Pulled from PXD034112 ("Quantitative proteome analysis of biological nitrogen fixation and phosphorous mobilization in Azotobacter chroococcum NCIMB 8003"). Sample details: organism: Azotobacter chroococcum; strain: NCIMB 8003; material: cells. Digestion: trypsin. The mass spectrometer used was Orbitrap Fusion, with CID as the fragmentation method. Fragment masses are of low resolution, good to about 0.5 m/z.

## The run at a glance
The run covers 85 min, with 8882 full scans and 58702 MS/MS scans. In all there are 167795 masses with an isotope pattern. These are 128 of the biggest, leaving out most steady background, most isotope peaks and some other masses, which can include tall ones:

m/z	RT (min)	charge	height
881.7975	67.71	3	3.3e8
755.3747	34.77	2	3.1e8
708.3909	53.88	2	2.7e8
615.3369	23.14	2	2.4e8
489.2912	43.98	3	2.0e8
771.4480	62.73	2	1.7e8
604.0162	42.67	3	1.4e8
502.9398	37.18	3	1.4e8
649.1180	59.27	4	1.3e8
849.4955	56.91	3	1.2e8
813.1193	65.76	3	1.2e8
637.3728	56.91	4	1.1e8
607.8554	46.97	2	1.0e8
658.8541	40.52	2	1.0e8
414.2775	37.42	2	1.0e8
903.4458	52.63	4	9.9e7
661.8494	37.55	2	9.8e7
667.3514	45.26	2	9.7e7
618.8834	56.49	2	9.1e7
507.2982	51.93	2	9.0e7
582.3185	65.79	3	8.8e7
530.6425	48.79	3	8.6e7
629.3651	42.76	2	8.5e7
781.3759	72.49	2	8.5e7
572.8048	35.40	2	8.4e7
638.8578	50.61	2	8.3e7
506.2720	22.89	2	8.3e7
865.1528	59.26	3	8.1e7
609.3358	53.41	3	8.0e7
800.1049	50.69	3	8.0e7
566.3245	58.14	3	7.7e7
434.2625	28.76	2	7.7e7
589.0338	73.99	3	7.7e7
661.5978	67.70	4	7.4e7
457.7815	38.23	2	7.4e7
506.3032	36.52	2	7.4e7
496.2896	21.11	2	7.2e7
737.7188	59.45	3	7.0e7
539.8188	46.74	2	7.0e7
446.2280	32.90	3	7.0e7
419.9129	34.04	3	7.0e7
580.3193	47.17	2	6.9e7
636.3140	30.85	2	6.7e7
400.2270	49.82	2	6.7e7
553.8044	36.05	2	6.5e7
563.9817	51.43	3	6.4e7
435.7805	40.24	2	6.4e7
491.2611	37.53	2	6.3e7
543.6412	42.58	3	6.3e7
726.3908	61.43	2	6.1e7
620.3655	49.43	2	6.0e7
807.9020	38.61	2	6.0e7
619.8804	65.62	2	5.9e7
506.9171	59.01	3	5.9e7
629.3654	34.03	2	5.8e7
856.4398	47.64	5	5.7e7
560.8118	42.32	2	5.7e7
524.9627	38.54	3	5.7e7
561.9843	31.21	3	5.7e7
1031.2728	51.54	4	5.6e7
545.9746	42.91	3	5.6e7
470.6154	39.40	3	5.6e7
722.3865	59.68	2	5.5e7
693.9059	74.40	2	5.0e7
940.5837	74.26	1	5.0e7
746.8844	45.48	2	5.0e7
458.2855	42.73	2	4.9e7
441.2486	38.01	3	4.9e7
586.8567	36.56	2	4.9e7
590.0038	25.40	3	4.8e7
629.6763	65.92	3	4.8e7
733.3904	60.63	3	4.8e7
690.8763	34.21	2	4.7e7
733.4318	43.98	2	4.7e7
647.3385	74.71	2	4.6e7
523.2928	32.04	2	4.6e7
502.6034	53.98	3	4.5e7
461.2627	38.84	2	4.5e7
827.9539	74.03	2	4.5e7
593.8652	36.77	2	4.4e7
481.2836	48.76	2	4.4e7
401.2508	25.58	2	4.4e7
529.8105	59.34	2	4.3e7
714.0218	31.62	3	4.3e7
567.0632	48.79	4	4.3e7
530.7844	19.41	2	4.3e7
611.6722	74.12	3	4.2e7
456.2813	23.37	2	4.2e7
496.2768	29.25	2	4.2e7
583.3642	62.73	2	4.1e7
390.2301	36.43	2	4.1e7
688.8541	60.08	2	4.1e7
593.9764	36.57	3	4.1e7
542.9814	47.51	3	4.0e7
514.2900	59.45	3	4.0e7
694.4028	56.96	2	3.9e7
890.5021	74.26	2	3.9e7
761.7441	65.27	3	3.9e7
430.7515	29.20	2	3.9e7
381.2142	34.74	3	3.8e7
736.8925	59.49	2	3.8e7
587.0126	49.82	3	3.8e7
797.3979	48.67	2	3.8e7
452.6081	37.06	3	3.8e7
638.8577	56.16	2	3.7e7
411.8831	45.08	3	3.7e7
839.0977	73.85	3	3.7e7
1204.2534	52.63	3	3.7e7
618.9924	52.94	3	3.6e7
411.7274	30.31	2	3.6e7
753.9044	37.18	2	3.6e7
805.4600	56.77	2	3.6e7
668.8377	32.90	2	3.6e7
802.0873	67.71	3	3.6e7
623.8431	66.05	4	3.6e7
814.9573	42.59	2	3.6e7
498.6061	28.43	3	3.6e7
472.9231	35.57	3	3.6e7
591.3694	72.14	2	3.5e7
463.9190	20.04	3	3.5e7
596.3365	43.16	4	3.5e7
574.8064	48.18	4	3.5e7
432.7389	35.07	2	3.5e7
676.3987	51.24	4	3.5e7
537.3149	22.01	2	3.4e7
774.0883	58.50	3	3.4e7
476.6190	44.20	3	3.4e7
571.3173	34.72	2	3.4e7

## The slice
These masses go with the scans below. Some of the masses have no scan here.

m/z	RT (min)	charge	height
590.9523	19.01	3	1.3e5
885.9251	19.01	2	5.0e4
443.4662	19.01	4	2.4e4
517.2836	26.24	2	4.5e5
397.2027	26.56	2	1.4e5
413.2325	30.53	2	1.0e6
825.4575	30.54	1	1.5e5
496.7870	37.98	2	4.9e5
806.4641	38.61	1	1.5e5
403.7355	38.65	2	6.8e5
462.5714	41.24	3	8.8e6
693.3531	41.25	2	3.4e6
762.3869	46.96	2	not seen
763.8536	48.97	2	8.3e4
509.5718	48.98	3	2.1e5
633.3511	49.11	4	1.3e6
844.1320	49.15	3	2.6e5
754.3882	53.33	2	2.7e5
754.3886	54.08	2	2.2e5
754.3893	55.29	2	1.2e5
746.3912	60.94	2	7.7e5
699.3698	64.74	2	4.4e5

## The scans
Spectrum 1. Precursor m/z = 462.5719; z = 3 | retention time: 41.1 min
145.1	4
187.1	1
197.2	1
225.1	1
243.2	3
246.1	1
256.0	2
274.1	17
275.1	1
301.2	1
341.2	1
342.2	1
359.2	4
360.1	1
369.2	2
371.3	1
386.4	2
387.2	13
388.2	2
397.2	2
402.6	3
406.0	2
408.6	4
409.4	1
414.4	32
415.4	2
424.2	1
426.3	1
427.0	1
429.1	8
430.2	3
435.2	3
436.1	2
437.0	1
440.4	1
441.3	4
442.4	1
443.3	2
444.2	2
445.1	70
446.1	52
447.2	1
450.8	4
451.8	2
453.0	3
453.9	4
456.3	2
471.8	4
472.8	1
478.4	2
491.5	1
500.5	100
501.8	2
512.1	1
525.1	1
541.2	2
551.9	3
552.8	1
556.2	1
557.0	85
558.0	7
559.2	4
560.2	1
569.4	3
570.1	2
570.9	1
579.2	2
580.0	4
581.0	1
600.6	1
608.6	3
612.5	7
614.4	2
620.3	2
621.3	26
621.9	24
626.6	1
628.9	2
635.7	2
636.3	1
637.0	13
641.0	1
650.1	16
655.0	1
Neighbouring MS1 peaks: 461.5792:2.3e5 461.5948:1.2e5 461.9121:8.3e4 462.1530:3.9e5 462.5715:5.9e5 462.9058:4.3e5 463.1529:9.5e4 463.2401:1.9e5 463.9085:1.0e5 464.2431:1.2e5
Peak assignments: 145.1 = b(2) | 274.1 = b(3) | 387.2 = b(4) | 388.2 = b(4)+i | 414.4 = y(6)(2+) | 444.2 = b(5) | 471.8 = y(7)(2+) | 500.5 = y(8)(2+) | 557.0 = y(9)(2+) | 614.4 = y(4) | 621.3 = y(10)(2+) | 650.1 = y(11)(2+)
Shortlist:
- SGELGDGRYYLR (99%)

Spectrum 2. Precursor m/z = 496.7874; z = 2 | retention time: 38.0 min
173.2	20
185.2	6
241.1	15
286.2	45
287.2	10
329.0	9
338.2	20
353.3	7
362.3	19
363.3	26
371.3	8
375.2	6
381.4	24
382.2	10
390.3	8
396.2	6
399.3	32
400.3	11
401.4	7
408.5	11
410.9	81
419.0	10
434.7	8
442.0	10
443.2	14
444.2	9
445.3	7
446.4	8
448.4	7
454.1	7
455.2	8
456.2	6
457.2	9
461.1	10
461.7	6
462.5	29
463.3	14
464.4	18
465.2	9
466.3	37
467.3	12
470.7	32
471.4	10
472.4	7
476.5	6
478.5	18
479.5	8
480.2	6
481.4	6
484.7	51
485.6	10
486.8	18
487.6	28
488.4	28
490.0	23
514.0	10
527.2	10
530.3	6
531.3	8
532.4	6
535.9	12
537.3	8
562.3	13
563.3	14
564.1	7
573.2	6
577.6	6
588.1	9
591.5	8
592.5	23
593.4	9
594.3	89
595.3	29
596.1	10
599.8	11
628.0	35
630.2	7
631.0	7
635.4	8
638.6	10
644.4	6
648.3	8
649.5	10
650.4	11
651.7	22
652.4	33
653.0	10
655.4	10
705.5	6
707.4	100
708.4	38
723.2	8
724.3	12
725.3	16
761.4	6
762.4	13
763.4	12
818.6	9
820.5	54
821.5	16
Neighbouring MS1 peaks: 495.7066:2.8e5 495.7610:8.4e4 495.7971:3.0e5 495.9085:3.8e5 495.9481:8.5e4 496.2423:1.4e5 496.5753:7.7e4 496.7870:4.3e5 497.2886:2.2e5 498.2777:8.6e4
Peak assignments: 173.2 = b(2) | 286.2 = b(3) | 338.2 = y(2) | 399.3 = b(4) | 400.3 = b(4)+i | 410.9 = y(6)(2+) | 466.3 = y(3) | 467.3 = y(3)+i | 594.3 = y(4) | 595.3 = y(4)+i | 655.4 = b(6) | 707.4 = y(5) | 708.4 = y(5)+i | 820.5 = y(6) | 821.5 = y(6)+i
Shortlist:
- TAILQQYR (99%)

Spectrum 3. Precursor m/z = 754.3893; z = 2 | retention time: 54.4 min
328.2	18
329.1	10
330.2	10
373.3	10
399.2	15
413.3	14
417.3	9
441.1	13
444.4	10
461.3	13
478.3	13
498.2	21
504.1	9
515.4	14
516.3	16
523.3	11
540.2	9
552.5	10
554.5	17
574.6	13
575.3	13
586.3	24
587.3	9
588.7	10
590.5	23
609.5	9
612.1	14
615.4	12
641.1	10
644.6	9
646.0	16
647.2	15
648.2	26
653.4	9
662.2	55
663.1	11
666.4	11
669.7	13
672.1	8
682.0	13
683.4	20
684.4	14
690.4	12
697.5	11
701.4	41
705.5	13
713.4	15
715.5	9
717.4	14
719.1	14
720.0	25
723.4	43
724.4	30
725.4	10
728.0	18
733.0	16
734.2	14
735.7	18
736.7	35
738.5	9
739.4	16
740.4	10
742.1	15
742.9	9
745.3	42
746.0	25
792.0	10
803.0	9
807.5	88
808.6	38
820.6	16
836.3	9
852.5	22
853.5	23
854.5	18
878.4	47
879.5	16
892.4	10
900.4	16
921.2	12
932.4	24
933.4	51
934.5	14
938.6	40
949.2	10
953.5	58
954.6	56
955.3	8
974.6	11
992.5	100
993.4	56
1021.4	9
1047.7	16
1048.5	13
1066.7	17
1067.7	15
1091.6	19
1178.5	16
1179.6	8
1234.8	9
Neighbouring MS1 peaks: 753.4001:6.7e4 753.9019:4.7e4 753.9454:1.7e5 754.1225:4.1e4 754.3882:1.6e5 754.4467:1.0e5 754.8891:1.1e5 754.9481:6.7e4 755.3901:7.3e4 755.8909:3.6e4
Peak assignments: 399.2 = b(4)-H2O | 417.3 = b(4) | 478.3 = y(4) | 498.2 = b(5)-H2O | 516.3 = b(5) | 609.5 = y(5) | 683.4 = b(7)-H2O | 701.4 = b(7) | 745.3 = p-H2O(2+) | 807.5 = y(7) | 808.6 = y(7)+i | 878.4 = y(8) | 879.5 = y(8)+i | 992.5 = y(9) | 993.4 = y(9)+i | 1091.6 = y(10) | 1178.5 = y(11) | 1179.6 = y(11)+i
Shortlist:
- SELSVNAPTMLAM[+15.9949]K (55%)
- SELSVNAPTM[+15.9949]LAMK (45%)
The peaks do not settle the modification site.

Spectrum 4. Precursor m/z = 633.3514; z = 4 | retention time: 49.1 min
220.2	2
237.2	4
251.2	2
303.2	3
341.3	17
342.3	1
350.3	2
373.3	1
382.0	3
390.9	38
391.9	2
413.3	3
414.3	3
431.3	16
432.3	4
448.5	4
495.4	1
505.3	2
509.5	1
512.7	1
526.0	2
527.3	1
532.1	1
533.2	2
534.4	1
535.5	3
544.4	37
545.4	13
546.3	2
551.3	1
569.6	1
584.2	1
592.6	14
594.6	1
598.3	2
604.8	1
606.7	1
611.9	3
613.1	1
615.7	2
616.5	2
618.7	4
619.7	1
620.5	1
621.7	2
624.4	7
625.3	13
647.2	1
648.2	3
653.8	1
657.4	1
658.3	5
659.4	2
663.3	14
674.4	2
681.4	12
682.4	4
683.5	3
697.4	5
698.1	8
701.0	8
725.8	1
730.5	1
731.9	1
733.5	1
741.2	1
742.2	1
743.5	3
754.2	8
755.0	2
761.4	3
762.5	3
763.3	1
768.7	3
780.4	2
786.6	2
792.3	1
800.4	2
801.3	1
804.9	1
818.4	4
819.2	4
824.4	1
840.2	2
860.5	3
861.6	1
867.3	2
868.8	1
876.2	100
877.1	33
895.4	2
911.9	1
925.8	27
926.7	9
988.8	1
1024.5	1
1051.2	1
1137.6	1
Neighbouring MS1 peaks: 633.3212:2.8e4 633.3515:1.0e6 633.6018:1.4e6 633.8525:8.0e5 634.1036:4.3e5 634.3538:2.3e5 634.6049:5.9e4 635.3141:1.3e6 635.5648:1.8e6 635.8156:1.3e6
Peak assignments: 303.2 = y(3) | 341.3 = y(6)(2+) | 390.9 = y(7)(2+) | 413.3 = y(4)-H2O | 414.3 = y(4)-NH3 | 431.3 = y(4) | 432.3 = y(4)+i | 535.5 = b(10)(2+) | 544.4 = y(5) | 545.4 = y(5)+i | 592.6 = b(11)(2+) | 625.3 = y(17)(3+) | 658.3 = b(6) | 659.4 = b(6)+i | 663.3 = y(6)-H2O or b(18)(3+) | 674.4 = y(12)(2+) | 681.4 = y(6) | 682.4 = y(6)+i | 697.4 = b(13)(2+) | 754.2 = b(14)(2+) | 818.4 = b(15)(2+) | 876.2 = b(16)(2+) | 925.8 = b(17)(2+)
Shortlist:
- AREATEAAIRNPLLEDVHLQGAR (99%)

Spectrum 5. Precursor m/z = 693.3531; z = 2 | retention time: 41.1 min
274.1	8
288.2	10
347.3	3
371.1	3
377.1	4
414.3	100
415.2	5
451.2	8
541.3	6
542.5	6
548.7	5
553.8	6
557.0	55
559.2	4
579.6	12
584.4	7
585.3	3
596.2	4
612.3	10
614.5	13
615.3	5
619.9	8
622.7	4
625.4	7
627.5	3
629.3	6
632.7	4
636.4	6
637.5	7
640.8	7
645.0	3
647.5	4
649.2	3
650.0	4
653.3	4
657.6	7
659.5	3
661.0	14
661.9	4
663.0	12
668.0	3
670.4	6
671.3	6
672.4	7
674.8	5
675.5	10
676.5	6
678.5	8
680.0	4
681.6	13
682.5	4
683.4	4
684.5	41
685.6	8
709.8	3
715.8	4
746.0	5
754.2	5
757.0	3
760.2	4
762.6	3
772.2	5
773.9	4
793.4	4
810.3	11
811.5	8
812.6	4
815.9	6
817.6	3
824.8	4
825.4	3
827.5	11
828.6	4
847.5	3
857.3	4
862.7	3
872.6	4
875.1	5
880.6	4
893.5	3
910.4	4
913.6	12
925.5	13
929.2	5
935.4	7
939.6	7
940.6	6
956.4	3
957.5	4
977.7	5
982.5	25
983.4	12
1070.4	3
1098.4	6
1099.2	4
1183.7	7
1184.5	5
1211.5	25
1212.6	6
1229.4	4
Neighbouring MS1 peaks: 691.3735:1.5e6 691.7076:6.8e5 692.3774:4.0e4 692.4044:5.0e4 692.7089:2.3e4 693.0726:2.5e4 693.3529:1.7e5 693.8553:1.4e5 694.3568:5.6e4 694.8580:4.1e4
Same neutral mass as scan 1, at another charge and at about the same time. Shared peaks include scan 1's b(3), y(4), y(6)(2+) and y(9)(2+).
Peak assignments: 274.1 = b(3) | 288.2 = y(2) | 414.3 = y(6)(2+) | 451.2 = y(3) | 557.0 = y(9)(2+) | 559.2 = b(6) | 612.3 = y(10)-H2O(2+) | 614.5 = y(4) | 615.3 = y(4)+i | 684.5 = p-H2O(2+) | 827.5 = y(6) | 828.6 = y(6)+i | 925.5 = y(7)-NH3 | 935.4 = b(9) | 982.5 = y(8)-NH3 | 983.4 = y(8)-NH3+i | 1098.4 = b(10) | 1211.5 = b(11) | 1212.6 = b(11)+i
Shortlist:
- SGELGDGRYYLR (99%)

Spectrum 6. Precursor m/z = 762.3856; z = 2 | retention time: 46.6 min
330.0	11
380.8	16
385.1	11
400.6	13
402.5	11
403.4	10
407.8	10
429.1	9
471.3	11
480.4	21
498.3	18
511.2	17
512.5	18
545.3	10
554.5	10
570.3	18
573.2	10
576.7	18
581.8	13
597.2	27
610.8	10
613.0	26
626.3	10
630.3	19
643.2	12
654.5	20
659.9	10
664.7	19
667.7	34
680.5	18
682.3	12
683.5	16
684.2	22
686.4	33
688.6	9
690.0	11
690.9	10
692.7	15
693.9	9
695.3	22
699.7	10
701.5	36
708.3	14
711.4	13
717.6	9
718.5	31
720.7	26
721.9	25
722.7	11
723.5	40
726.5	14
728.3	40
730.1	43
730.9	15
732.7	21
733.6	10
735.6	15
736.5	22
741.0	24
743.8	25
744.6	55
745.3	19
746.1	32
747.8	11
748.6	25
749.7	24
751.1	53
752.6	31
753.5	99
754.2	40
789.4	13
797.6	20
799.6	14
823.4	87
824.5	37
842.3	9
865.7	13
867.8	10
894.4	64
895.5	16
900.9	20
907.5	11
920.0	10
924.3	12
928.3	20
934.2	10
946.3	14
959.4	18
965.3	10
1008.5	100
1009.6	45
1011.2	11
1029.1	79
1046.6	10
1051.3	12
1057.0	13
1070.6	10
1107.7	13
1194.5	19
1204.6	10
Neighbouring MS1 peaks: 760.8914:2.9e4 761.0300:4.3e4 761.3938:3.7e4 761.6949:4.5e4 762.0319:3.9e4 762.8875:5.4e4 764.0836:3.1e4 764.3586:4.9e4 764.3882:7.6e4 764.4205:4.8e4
Peak assignments: 330.0 = b(3) | 498.3 = b(5)-H2O | 554.5 = y(10)(2+) | 630.3 = b(6) | 701.5 = b(7) | 726.5 = y(6) | 753.5 = p-H2O(2+) | 754.2 = p-NH3(2+) | 823.4 = y(7) | 824.5 = y(7)+i | 894.4 = y(8) | 895.5 = y(8)+i | 1008.5 = y(9) | 1009.6 = y(9)+i | 1046.6 = b(10) | 1107.7 = y(10) | 1194.5 = y(11)
Shortlist:
- SELSVNAPTM[+15.9949]LAM[+15.9949]K (99%)

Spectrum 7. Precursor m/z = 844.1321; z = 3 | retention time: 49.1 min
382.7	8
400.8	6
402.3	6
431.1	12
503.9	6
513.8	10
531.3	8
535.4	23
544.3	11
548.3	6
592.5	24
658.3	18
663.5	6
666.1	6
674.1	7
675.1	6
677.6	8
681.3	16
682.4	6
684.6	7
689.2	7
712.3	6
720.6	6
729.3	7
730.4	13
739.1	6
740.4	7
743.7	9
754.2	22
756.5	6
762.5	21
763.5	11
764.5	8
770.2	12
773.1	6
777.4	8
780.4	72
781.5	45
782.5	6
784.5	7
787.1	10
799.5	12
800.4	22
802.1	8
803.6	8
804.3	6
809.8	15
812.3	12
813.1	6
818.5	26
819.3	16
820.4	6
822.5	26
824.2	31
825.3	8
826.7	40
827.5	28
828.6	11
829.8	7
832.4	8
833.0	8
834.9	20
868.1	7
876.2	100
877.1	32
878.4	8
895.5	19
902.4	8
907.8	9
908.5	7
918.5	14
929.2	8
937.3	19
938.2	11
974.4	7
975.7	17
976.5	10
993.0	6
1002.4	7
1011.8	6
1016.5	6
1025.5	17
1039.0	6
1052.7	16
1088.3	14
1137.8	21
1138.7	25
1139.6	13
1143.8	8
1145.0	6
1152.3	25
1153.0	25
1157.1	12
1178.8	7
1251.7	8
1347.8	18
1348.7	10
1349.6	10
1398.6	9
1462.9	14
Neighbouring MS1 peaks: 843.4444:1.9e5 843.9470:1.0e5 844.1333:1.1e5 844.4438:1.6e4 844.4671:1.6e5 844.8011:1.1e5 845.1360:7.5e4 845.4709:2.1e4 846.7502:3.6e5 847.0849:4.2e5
Same neutral mass as scan 4, at another charge and at about the same time. The peaks in common include that scan's b(6), b(10)(2+), b(11)(2+), b(14)(2+), b(15)(2+), b(16)(2+), y(5) and y(6).
Peak assignments: 400.8 = b(8)(2+) | 535.4 = b(10)(2+) | 544.3 = y(5) | 592.5 = b(11)(2+) | 658.3 = b(6) | 681.3 = y(6) | 682.4 = y(6)+i | 712.3 = b(7)-NH3 | 729.3 = b(7) | 754.2 = b(14)(2+) | 762.5 = y(7)-H2O or b(21)(3+) | 780.4 = y(7) | 781.5 = y(7)+i | 800.4 = b(8) | 818.5 = b(15)(2+) | 876.2 = b(16)(2+) | 895.5 = y(8) | 937.3 = y(17)(2+) | 1137.8 = y(10) | 1152.3 = y(21)(2+) | 1178.8 = b(22)(2+) | 1347.8 = y(12) | 1348.7 = y(12)+i
Shortlist:
- AREATEAAIRNPLLEDVHLQGAR (99%)

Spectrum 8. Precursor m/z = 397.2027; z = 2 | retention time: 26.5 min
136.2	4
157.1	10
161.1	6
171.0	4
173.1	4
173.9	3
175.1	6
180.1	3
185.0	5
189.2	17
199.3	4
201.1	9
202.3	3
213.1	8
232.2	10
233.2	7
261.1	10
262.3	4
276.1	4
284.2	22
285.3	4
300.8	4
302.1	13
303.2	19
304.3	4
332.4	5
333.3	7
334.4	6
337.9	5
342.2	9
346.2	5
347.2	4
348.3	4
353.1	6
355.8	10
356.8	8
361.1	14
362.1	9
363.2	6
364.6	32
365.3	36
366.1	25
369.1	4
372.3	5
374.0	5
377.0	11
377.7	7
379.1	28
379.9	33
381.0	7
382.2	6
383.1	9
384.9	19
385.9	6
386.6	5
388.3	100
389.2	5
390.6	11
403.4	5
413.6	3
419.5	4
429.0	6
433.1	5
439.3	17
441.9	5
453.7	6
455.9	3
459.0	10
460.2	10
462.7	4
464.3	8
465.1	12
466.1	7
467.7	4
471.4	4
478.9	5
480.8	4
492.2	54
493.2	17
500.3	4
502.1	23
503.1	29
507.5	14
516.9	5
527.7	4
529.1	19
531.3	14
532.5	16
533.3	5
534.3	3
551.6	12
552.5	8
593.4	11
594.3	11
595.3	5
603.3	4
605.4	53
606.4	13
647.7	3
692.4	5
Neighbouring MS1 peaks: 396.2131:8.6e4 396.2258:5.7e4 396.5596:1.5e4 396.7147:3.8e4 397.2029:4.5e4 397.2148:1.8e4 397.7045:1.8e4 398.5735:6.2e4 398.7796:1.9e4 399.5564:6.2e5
Peak assignments: 157.1 = y(1)-H2O | 161.1 = a(2) | 171.0 = b(2)-H2O | 175.1 = y(1) | 189.2 = b(2) | 232.2 = y(2) | 284.2 = b(3)-H2O | 302.1 = b(3) | 303.2 = y(5)(2+) | 361.1 = y(3) | 388.3 = p-H2O(2+) | 433.1 = b(4) | 492.2 = y(4) | 493.2 = y(4)+i | 605.4 = y(5) | 606.4 = y(5)+i | 692.4 = y(6)
Shortlist:
- TSIMEGR (90%)

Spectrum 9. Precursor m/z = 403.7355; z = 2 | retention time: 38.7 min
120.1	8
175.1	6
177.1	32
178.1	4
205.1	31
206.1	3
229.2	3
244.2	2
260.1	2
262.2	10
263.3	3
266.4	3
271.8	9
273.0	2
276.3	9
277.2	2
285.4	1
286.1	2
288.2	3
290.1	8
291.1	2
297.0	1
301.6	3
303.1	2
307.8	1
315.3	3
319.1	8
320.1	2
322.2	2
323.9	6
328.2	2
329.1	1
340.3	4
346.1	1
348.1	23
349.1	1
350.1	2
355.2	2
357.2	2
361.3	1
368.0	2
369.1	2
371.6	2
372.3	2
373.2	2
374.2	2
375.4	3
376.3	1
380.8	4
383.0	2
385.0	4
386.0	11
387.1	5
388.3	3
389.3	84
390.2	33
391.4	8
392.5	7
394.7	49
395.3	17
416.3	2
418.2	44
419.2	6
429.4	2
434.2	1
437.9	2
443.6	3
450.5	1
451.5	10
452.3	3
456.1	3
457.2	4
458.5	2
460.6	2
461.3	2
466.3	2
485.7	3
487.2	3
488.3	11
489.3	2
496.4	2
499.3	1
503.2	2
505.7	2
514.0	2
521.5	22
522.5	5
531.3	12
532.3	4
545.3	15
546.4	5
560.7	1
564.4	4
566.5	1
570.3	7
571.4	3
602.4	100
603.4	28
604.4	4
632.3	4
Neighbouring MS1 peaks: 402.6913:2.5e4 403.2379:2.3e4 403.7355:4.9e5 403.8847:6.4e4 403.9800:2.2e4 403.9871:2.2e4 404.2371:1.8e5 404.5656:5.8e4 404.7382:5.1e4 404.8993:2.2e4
Peak assignments: 120.1 = imm F | 175.1 = y(1) | 177.1 = a(2) | 205.1 = b(2) | 244.2 = b(3)-H2O | 262.2 = b(3) | 276.3 = y(2) | 319.1 = b(4) | 389.3 = y(3) | 394.7 = p-H2O(2+) | 418.2 = b(5) | 419.2 = b(5)+i | 488.3 = y(4) | 489.3 = y(4)+i | 531.3 = b(6) | 532.3 = b(6)+i | 545.3 = y(5) | 546.4 = y(5)+i | 602.4 = y(6) | 603.4 = y(6)+i | 632.3 = b(7)
Shortlist:
- GFGGVITR (99%)

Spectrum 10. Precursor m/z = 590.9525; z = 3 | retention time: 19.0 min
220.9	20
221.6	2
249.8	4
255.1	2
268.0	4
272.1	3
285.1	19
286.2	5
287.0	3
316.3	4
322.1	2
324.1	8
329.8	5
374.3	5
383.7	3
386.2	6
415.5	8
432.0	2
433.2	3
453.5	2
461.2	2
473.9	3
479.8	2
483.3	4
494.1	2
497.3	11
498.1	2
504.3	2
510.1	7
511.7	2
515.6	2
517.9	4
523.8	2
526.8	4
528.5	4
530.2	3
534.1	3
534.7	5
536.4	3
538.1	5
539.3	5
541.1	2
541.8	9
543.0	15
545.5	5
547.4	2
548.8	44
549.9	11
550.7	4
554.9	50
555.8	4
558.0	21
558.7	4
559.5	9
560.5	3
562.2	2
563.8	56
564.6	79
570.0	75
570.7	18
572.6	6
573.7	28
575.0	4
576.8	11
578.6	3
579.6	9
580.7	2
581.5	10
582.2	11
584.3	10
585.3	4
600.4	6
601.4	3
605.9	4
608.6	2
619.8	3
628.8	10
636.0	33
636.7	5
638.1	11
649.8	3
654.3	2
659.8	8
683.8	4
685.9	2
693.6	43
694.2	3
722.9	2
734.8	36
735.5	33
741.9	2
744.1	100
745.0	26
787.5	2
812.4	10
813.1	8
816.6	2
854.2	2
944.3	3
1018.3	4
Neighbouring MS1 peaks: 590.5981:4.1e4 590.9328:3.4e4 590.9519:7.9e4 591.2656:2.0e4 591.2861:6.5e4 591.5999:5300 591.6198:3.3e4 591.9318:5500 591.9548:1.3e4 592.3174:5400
Peak assignments: 272.1 = y(2) | 285.1 = b(2) | 386.2 = b(3) | 497.3 = y(5) | 498.1 = y(5)+i | 584.3 = y(6) | 585.3 = y(6)+i | 628.8 = b(11)-H2O(2+) | 636.0 = y(12)(2+) | 638.1 = b(11)(2+) | 693.6 = y(13)(2+) | 744.1 = y(14)(2+) | 812.4 = y(15)(2+) or b(7)-NH3
Shortlist:
- M[+15.9949]HTDATRETQSPGAPR (99%)

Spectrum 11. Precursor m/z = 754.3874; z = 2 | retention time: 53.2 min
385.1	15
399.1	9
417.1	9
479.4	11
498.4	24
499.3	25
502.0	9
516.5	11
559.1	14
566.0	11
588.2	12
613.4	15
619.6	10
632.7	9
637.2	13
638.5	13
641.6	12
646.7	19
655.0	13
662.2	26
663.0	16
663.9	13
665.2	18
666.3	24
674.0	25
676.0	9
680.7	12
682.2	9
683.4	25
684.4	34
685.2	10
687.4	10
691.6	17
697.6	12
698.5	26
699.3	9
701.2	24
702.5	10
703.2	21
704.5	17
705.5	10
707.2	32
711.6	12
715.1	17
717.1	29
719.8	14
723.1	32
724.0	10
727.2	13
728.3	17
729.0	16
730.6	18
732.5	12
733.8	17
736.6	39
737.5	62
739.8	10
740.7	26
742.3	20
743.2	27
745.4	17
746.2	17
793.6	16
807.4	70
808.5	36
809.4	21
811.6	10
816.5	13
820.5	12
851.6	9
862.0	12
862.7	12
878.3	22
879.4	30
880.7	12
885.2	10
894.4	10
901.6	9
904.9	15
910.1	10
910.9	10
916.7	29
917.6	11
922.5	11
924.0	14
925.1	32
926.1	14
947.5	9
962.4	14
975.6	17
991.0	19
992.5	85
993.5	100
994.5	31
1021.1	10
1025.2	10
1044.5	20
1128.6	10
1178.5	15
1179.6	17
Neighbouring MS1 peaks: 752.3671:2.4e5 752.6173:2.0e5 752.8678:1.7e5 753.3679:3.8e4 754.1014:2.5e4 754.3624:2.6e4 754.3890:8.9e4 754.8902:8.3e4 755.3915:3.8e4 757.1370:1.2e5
Compared with scan 6, this peptide measures about 16.00 Da lighter. Recurring here: that scan's b(7). Shifted by that mass: that scan's y(7) to 807.4, y(8) to 878.3, y(9) to 992.5, y(11) to 1178.5.
Peak assignments: 399.1 = b(4)-H2O | 417.1 = b(4) | 701.2 = b(7) | 745.4 = p-H2O(2+) | 807.4 = y(7) | 808.5 = y(7)+i | 878.3 = y(8) | 992.5 = y(9) | 1178.5 = y(11)
Shortlist:
- SELSVNAPTM[+15.9949]LAMK (70%)
- SELSVNAPTMLAM[+15.9949]K (15%)
The peaks do not settle the modification site.

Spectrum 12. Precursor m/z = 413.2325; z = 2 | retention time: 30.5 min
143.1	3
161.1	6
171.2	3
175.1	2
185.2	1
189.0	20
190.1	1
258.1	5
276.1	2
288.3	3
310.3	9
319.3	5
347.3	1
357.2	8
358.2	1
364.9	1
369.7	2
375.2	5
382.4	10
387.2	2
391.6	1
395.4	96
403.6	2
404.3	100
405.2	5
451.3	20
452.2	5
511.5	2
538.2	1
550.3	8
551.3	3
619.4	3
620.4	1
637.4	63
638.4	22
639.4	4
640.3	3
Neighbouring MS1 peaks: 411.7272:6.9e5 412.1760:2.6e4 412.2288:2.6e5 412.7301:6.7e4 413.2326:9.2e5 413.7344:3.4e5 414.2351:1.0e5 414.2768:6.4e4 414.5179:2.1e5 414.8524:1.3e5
Peak assignments: 161.1 = a(2) | 171.2 = b(2)-H2O | 175.1 = y(1) | 189.0 = b(2) | 258.1 = b(3)-H2O | 288.3 = y(2) | 310.3 = y(5)-H2O(2+) | 319.3 = y(5)(2+) | 357.2 = b(4)-H2O | 358.2 = b(4)-H2O+i | 375.2 = b(4) | 404.3 = p-H2O(2+) | 451.3 = y(3) | 452.2 = y(3)+i | 538.2 = b(5) | 550.3 = y(4) | 551.3 = y(4)+i | 619.4 = y(5)-H2O | 637.4 = y(5) | 638.4 = y(5)+i
Shortlist:
- STSVYLR (99%)

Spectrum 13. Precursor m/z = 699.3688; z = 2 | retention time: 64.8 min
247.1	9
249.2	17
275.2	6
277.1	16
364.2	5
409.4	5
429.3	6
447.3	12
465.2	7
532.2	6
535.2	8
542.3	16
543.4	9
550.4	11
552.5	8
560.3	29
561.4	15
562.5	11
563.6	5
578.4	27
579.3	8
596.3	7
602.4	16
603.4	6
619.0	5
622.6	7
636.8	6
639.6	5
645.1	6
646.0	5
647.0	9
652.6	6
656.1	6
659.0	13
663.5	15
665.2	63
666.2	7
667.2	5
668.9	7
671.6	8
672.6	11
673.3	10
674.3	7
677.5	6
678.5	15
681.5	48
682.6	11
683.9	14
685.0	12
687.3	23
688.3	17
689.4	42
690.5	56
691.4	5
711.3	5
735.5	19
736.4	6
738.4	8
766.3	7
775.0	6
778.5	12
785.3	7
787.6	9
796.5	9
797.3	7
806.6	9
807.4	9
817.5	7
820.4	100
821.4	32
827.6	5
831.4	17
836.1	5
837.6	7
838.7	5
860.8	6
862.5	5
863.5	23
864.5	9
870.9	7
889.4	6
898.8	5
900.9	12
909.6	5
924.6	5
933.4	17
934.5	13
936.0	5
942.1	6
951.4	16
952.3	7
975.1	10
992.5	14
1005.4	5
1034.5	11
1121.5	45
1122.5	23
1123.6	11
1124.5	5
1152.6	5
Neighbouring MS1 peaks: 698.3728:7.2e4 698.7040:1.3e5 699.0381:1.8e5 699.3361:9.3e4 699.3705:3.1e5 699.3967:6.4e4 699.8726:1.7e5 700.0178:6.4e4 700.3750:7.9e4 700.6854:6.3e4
Peak assignments: 249.2 = a(2) | 277.1 = b(2) | 364.2 = b(3) | 447.3 = b(4)-H2O | 465.2 = b(4) | 550.4 = a(5) | 560.3 = b(5)-H2O | 578.4 = b(5) | 579.3 = b(5)+i | 602.4 = y(5) | 603.4 = y(5)+i | 689.4 = y(6) | 690.5 = p-H2O(2+) | 778.5 = b(7)-H2O | 796.5 = b(7) | 820.4 = y(7) | 821.4 = y(7)+i | 933.4 = y(8) | 1034.5 = y(9) | 1121.5 = y(10) | 1122.5 = y(10)+i
Shortlist:
- YLSTIMSPWATK (99%)

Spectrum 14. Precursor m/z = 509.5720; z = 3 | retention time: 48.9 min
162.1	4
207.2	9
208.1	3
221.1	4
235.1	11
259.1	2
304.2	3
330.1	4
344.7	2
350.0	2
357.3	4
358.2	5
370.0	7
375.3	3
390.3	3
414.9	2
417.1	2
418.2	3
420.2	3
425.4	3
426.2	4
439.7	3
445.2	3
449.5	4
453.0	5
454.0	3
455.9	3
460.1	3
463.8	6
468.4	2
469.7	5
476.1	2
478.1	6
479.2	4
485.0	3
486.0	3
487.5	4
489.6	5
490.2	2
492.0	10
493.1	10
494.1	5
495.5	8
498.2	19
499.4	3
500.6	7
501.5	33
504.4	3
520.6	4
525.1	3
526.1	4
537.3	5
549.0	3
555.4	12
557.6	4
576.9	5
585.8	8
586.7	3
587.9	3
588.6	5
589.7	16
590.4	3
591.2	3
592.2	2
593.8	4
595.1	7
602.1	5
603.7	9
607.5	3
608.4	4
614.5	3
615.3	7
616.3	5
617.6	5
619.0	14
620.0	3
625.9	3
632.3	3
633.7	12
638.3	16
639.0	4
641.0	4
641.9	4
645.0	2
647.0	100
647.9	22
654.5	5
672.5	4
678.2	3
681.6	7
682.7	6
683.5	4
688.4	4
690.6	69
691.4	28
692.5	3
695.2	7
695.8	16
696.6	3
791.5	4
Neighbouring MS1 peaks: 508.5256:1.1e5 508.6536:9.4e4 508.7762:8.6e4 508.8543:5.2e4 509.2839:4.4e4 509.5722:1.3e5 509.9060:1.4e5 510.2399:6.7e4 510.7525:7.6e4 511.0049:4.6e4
Peak assignments: 207.2 = a(2) | 235.1 = b(2) | 357.3 = y(3) | 585.8 = b(9)(2+) | 589.7 = y(9)(2+) | 638.3 = y(10)-NH3(2+) or y(10)-H2O(2+) | 647.0 = y(10)(2+) | 690.6 = y(11)(2+)
Shortlist:
- FSDYFEHDEPLK (98%)

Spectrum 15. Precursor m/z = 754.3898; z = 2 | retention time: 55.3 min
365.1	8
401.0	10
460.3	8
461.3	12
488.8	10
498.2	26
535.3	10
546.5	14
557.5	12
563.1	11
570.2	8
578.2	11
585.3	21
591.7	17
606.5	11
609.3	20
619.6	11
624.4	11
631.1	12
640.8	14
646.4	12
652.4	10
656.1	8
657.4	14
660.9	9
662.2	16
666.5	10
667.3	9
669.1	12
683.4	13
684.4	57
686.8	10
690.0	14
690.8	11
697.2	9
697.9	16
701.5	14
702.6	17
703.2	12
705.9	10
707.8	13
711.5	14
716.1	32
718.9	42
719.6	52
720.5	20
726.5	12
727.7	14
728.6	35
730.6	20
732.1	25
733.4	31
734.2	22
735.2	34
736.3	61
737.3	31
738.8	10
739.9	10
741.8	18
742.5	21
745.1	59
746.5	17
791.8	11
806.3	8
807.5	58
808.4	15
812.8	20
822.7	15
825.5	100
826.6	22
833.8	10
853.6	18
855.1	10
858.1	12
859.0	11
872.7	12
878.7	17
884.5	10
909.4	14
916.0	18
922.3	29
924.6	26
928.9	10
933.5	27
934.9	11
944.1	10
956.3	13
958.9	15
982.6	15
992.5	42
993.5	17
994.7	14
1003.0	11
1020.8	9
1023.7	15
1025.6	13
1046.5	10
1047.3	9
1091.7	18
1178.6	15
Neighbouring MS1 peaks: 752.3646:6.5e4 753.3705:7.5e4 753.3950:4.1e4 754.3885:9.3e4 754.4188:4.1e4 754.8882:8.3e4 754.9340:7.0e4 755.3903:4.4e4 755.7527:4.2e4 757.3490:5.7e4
Compared with scan 6, this peptide measures about 15.99 Da lighter. The peaks in common include that scan's b(10). Moved by the same mass: scan 6's y(7) to 807.5, y(9) to 992.5, y(10) to 1091.7, y(11) to 1178.6.
Peak assignments: 498.2 = b(5)-H2O | 609.3 = y(5) | 683.4 = b(7)-H2O | 745.1 = p-H2O(2+) | 807.5 = y(7) | 808.4 = y(7)+i | 992.5 = y(9) | 993.5 = y(9)+i | 1046.5 = b(10) | 1091.7 = y(10) | 1178.6 = y(11)
Shortlist:
- SELSVNAPTM[+15.9949]LAMK (60%)
- SELSVNAPTMLAM[+15.9949]K (40%)
The peaks do not settle the modification site.

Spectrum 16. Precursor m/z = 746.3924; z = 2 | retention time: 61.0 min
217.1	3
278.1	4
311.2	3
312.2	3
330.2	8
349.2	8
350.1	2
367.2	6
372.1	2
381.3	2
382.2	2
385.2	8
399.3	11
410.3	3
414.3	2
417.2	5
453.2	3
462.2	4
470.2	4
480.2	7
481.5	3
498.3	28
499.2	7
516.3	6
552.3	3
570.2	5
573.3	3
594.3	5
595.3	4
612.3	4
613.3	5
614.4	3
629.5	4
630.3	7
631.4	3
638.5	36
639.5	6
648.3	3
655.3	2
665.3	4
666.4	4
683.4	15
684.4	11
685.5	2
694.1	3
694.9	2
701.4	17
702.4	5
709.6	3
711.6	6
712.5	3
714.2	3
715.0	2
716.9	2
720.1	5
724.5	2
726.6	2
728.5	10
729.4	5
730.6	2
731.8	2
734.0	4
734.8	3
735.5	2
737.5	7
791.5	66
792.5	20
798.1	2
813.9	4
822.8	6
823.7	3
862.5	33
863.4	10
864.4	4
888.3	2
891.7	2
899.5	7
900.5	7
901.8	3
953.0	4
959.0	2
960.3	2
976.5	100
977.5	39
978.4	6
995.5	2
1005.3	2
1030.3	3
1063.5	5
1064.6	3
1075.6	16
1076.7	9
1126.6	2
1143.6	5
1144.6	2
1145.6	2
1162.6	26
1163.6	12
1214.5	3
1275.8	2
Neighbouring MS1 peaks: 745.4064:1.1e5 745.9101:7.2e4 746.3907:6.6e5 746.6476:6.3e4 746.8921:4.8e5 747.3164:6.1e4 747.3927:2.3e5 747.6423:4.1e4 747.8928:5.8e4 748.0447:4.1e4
Relative to scan 6, this peptide measures about 31.99 Da lighter. The peaks in common include scan 6's b(3), b(6) and b(7). Moved by the same mass: that scan's y(7) to 791.5, y(8) to 862.5, y(9) to 976.5, y(10) to 1075.6, y(11) to 1162.6.
Peak assignments: 217.1 = b(2) | 278.1 = y(2) | 312.2 = b(3)-H2O | 330.2 = b(3) | 349.2 = y(3) | 350.1 = y(3)+i | 399.3 = b(4)-H2O | 417.2 = b(4) | 462.2 = y(4) | 498.3 = b(5)-H2O | 499.2 = b(5)-H2O+i | 516.3 = b(5) | 612.3 = b(6)-H2O | 613.3 = b(6)-NH3 | 630.3 = b(6) | 631.4 = b(6)+i | 638.5 = y(12)(2+) | 683.4 = b(7)-H2O | 701.4 = b(7) | 702.4 = b(7)+i | 791.5 = y(7) | 792.5 = y(7)+i | 862.5 = y(8) | 863.4 = y(8)+i | 899.5 = b(9) | 976.5 = y(9) | 977.5 = y(9)+i | 1075.6 = y(10) | 1076.7 = y(10)+i | 1126.6 = b(11)-NH3 | 1143.6 = b(11) | 1145.6 = y(11)-NH3 | 1162.6 = y(11) | 1163.6 = y(11)+i | 1275.8 = y(12)
Shortlist:
- SELSVNAPTMLAMK (99%)

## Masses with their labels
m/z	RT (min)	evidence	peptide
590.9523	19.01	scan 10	M[+15.9949]HTDATRETQSPGAPR
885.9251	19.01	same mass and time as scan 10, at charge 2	M[+15.9949]HTDATRETQSPGAPR
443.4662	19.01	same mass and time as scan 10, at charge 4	M[+15.9949]HTDATRETQSPGAPR
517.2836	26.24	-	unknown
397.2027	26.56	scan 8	TSIMEGR
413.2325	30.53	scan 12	STSVYLR
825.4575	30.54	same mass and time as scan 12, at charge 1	STSVYLR
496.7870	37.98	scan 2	TAILQQYR
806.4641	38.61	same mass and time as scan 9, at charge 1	GFGGVITR
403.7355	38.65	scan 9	GFGGVITR
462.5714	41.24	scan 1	SGELGDGRYYLR
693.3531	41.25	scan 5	SGELGDGRYYLR
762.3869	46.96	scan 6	SELSVNAPTM[+15.9949]LAM[+15.9949]K
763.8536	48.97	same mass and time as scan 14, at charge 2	FSDYFEHDEPLK
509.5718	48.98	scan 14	FSDYFEHDEPLK
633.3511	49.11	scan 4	AREATEAAIRNPLLEDVHLQGAR
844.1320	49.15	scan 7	AREATEAAIRNPLLEDVHLQGAR
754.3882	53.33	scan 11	SELSVNAPTM[+15.9949]LAMK (site uncertain)
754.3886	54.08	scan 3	SELSVNAPTMLAM[+15.9949]K (site uncertain)
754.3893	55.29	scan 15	SELSVNAPTM[+15.9949]LAMK (site uncertain)
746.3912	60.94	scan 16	SELSVNAPTMLAMK
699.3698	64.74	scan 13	YLSTIMSPWATK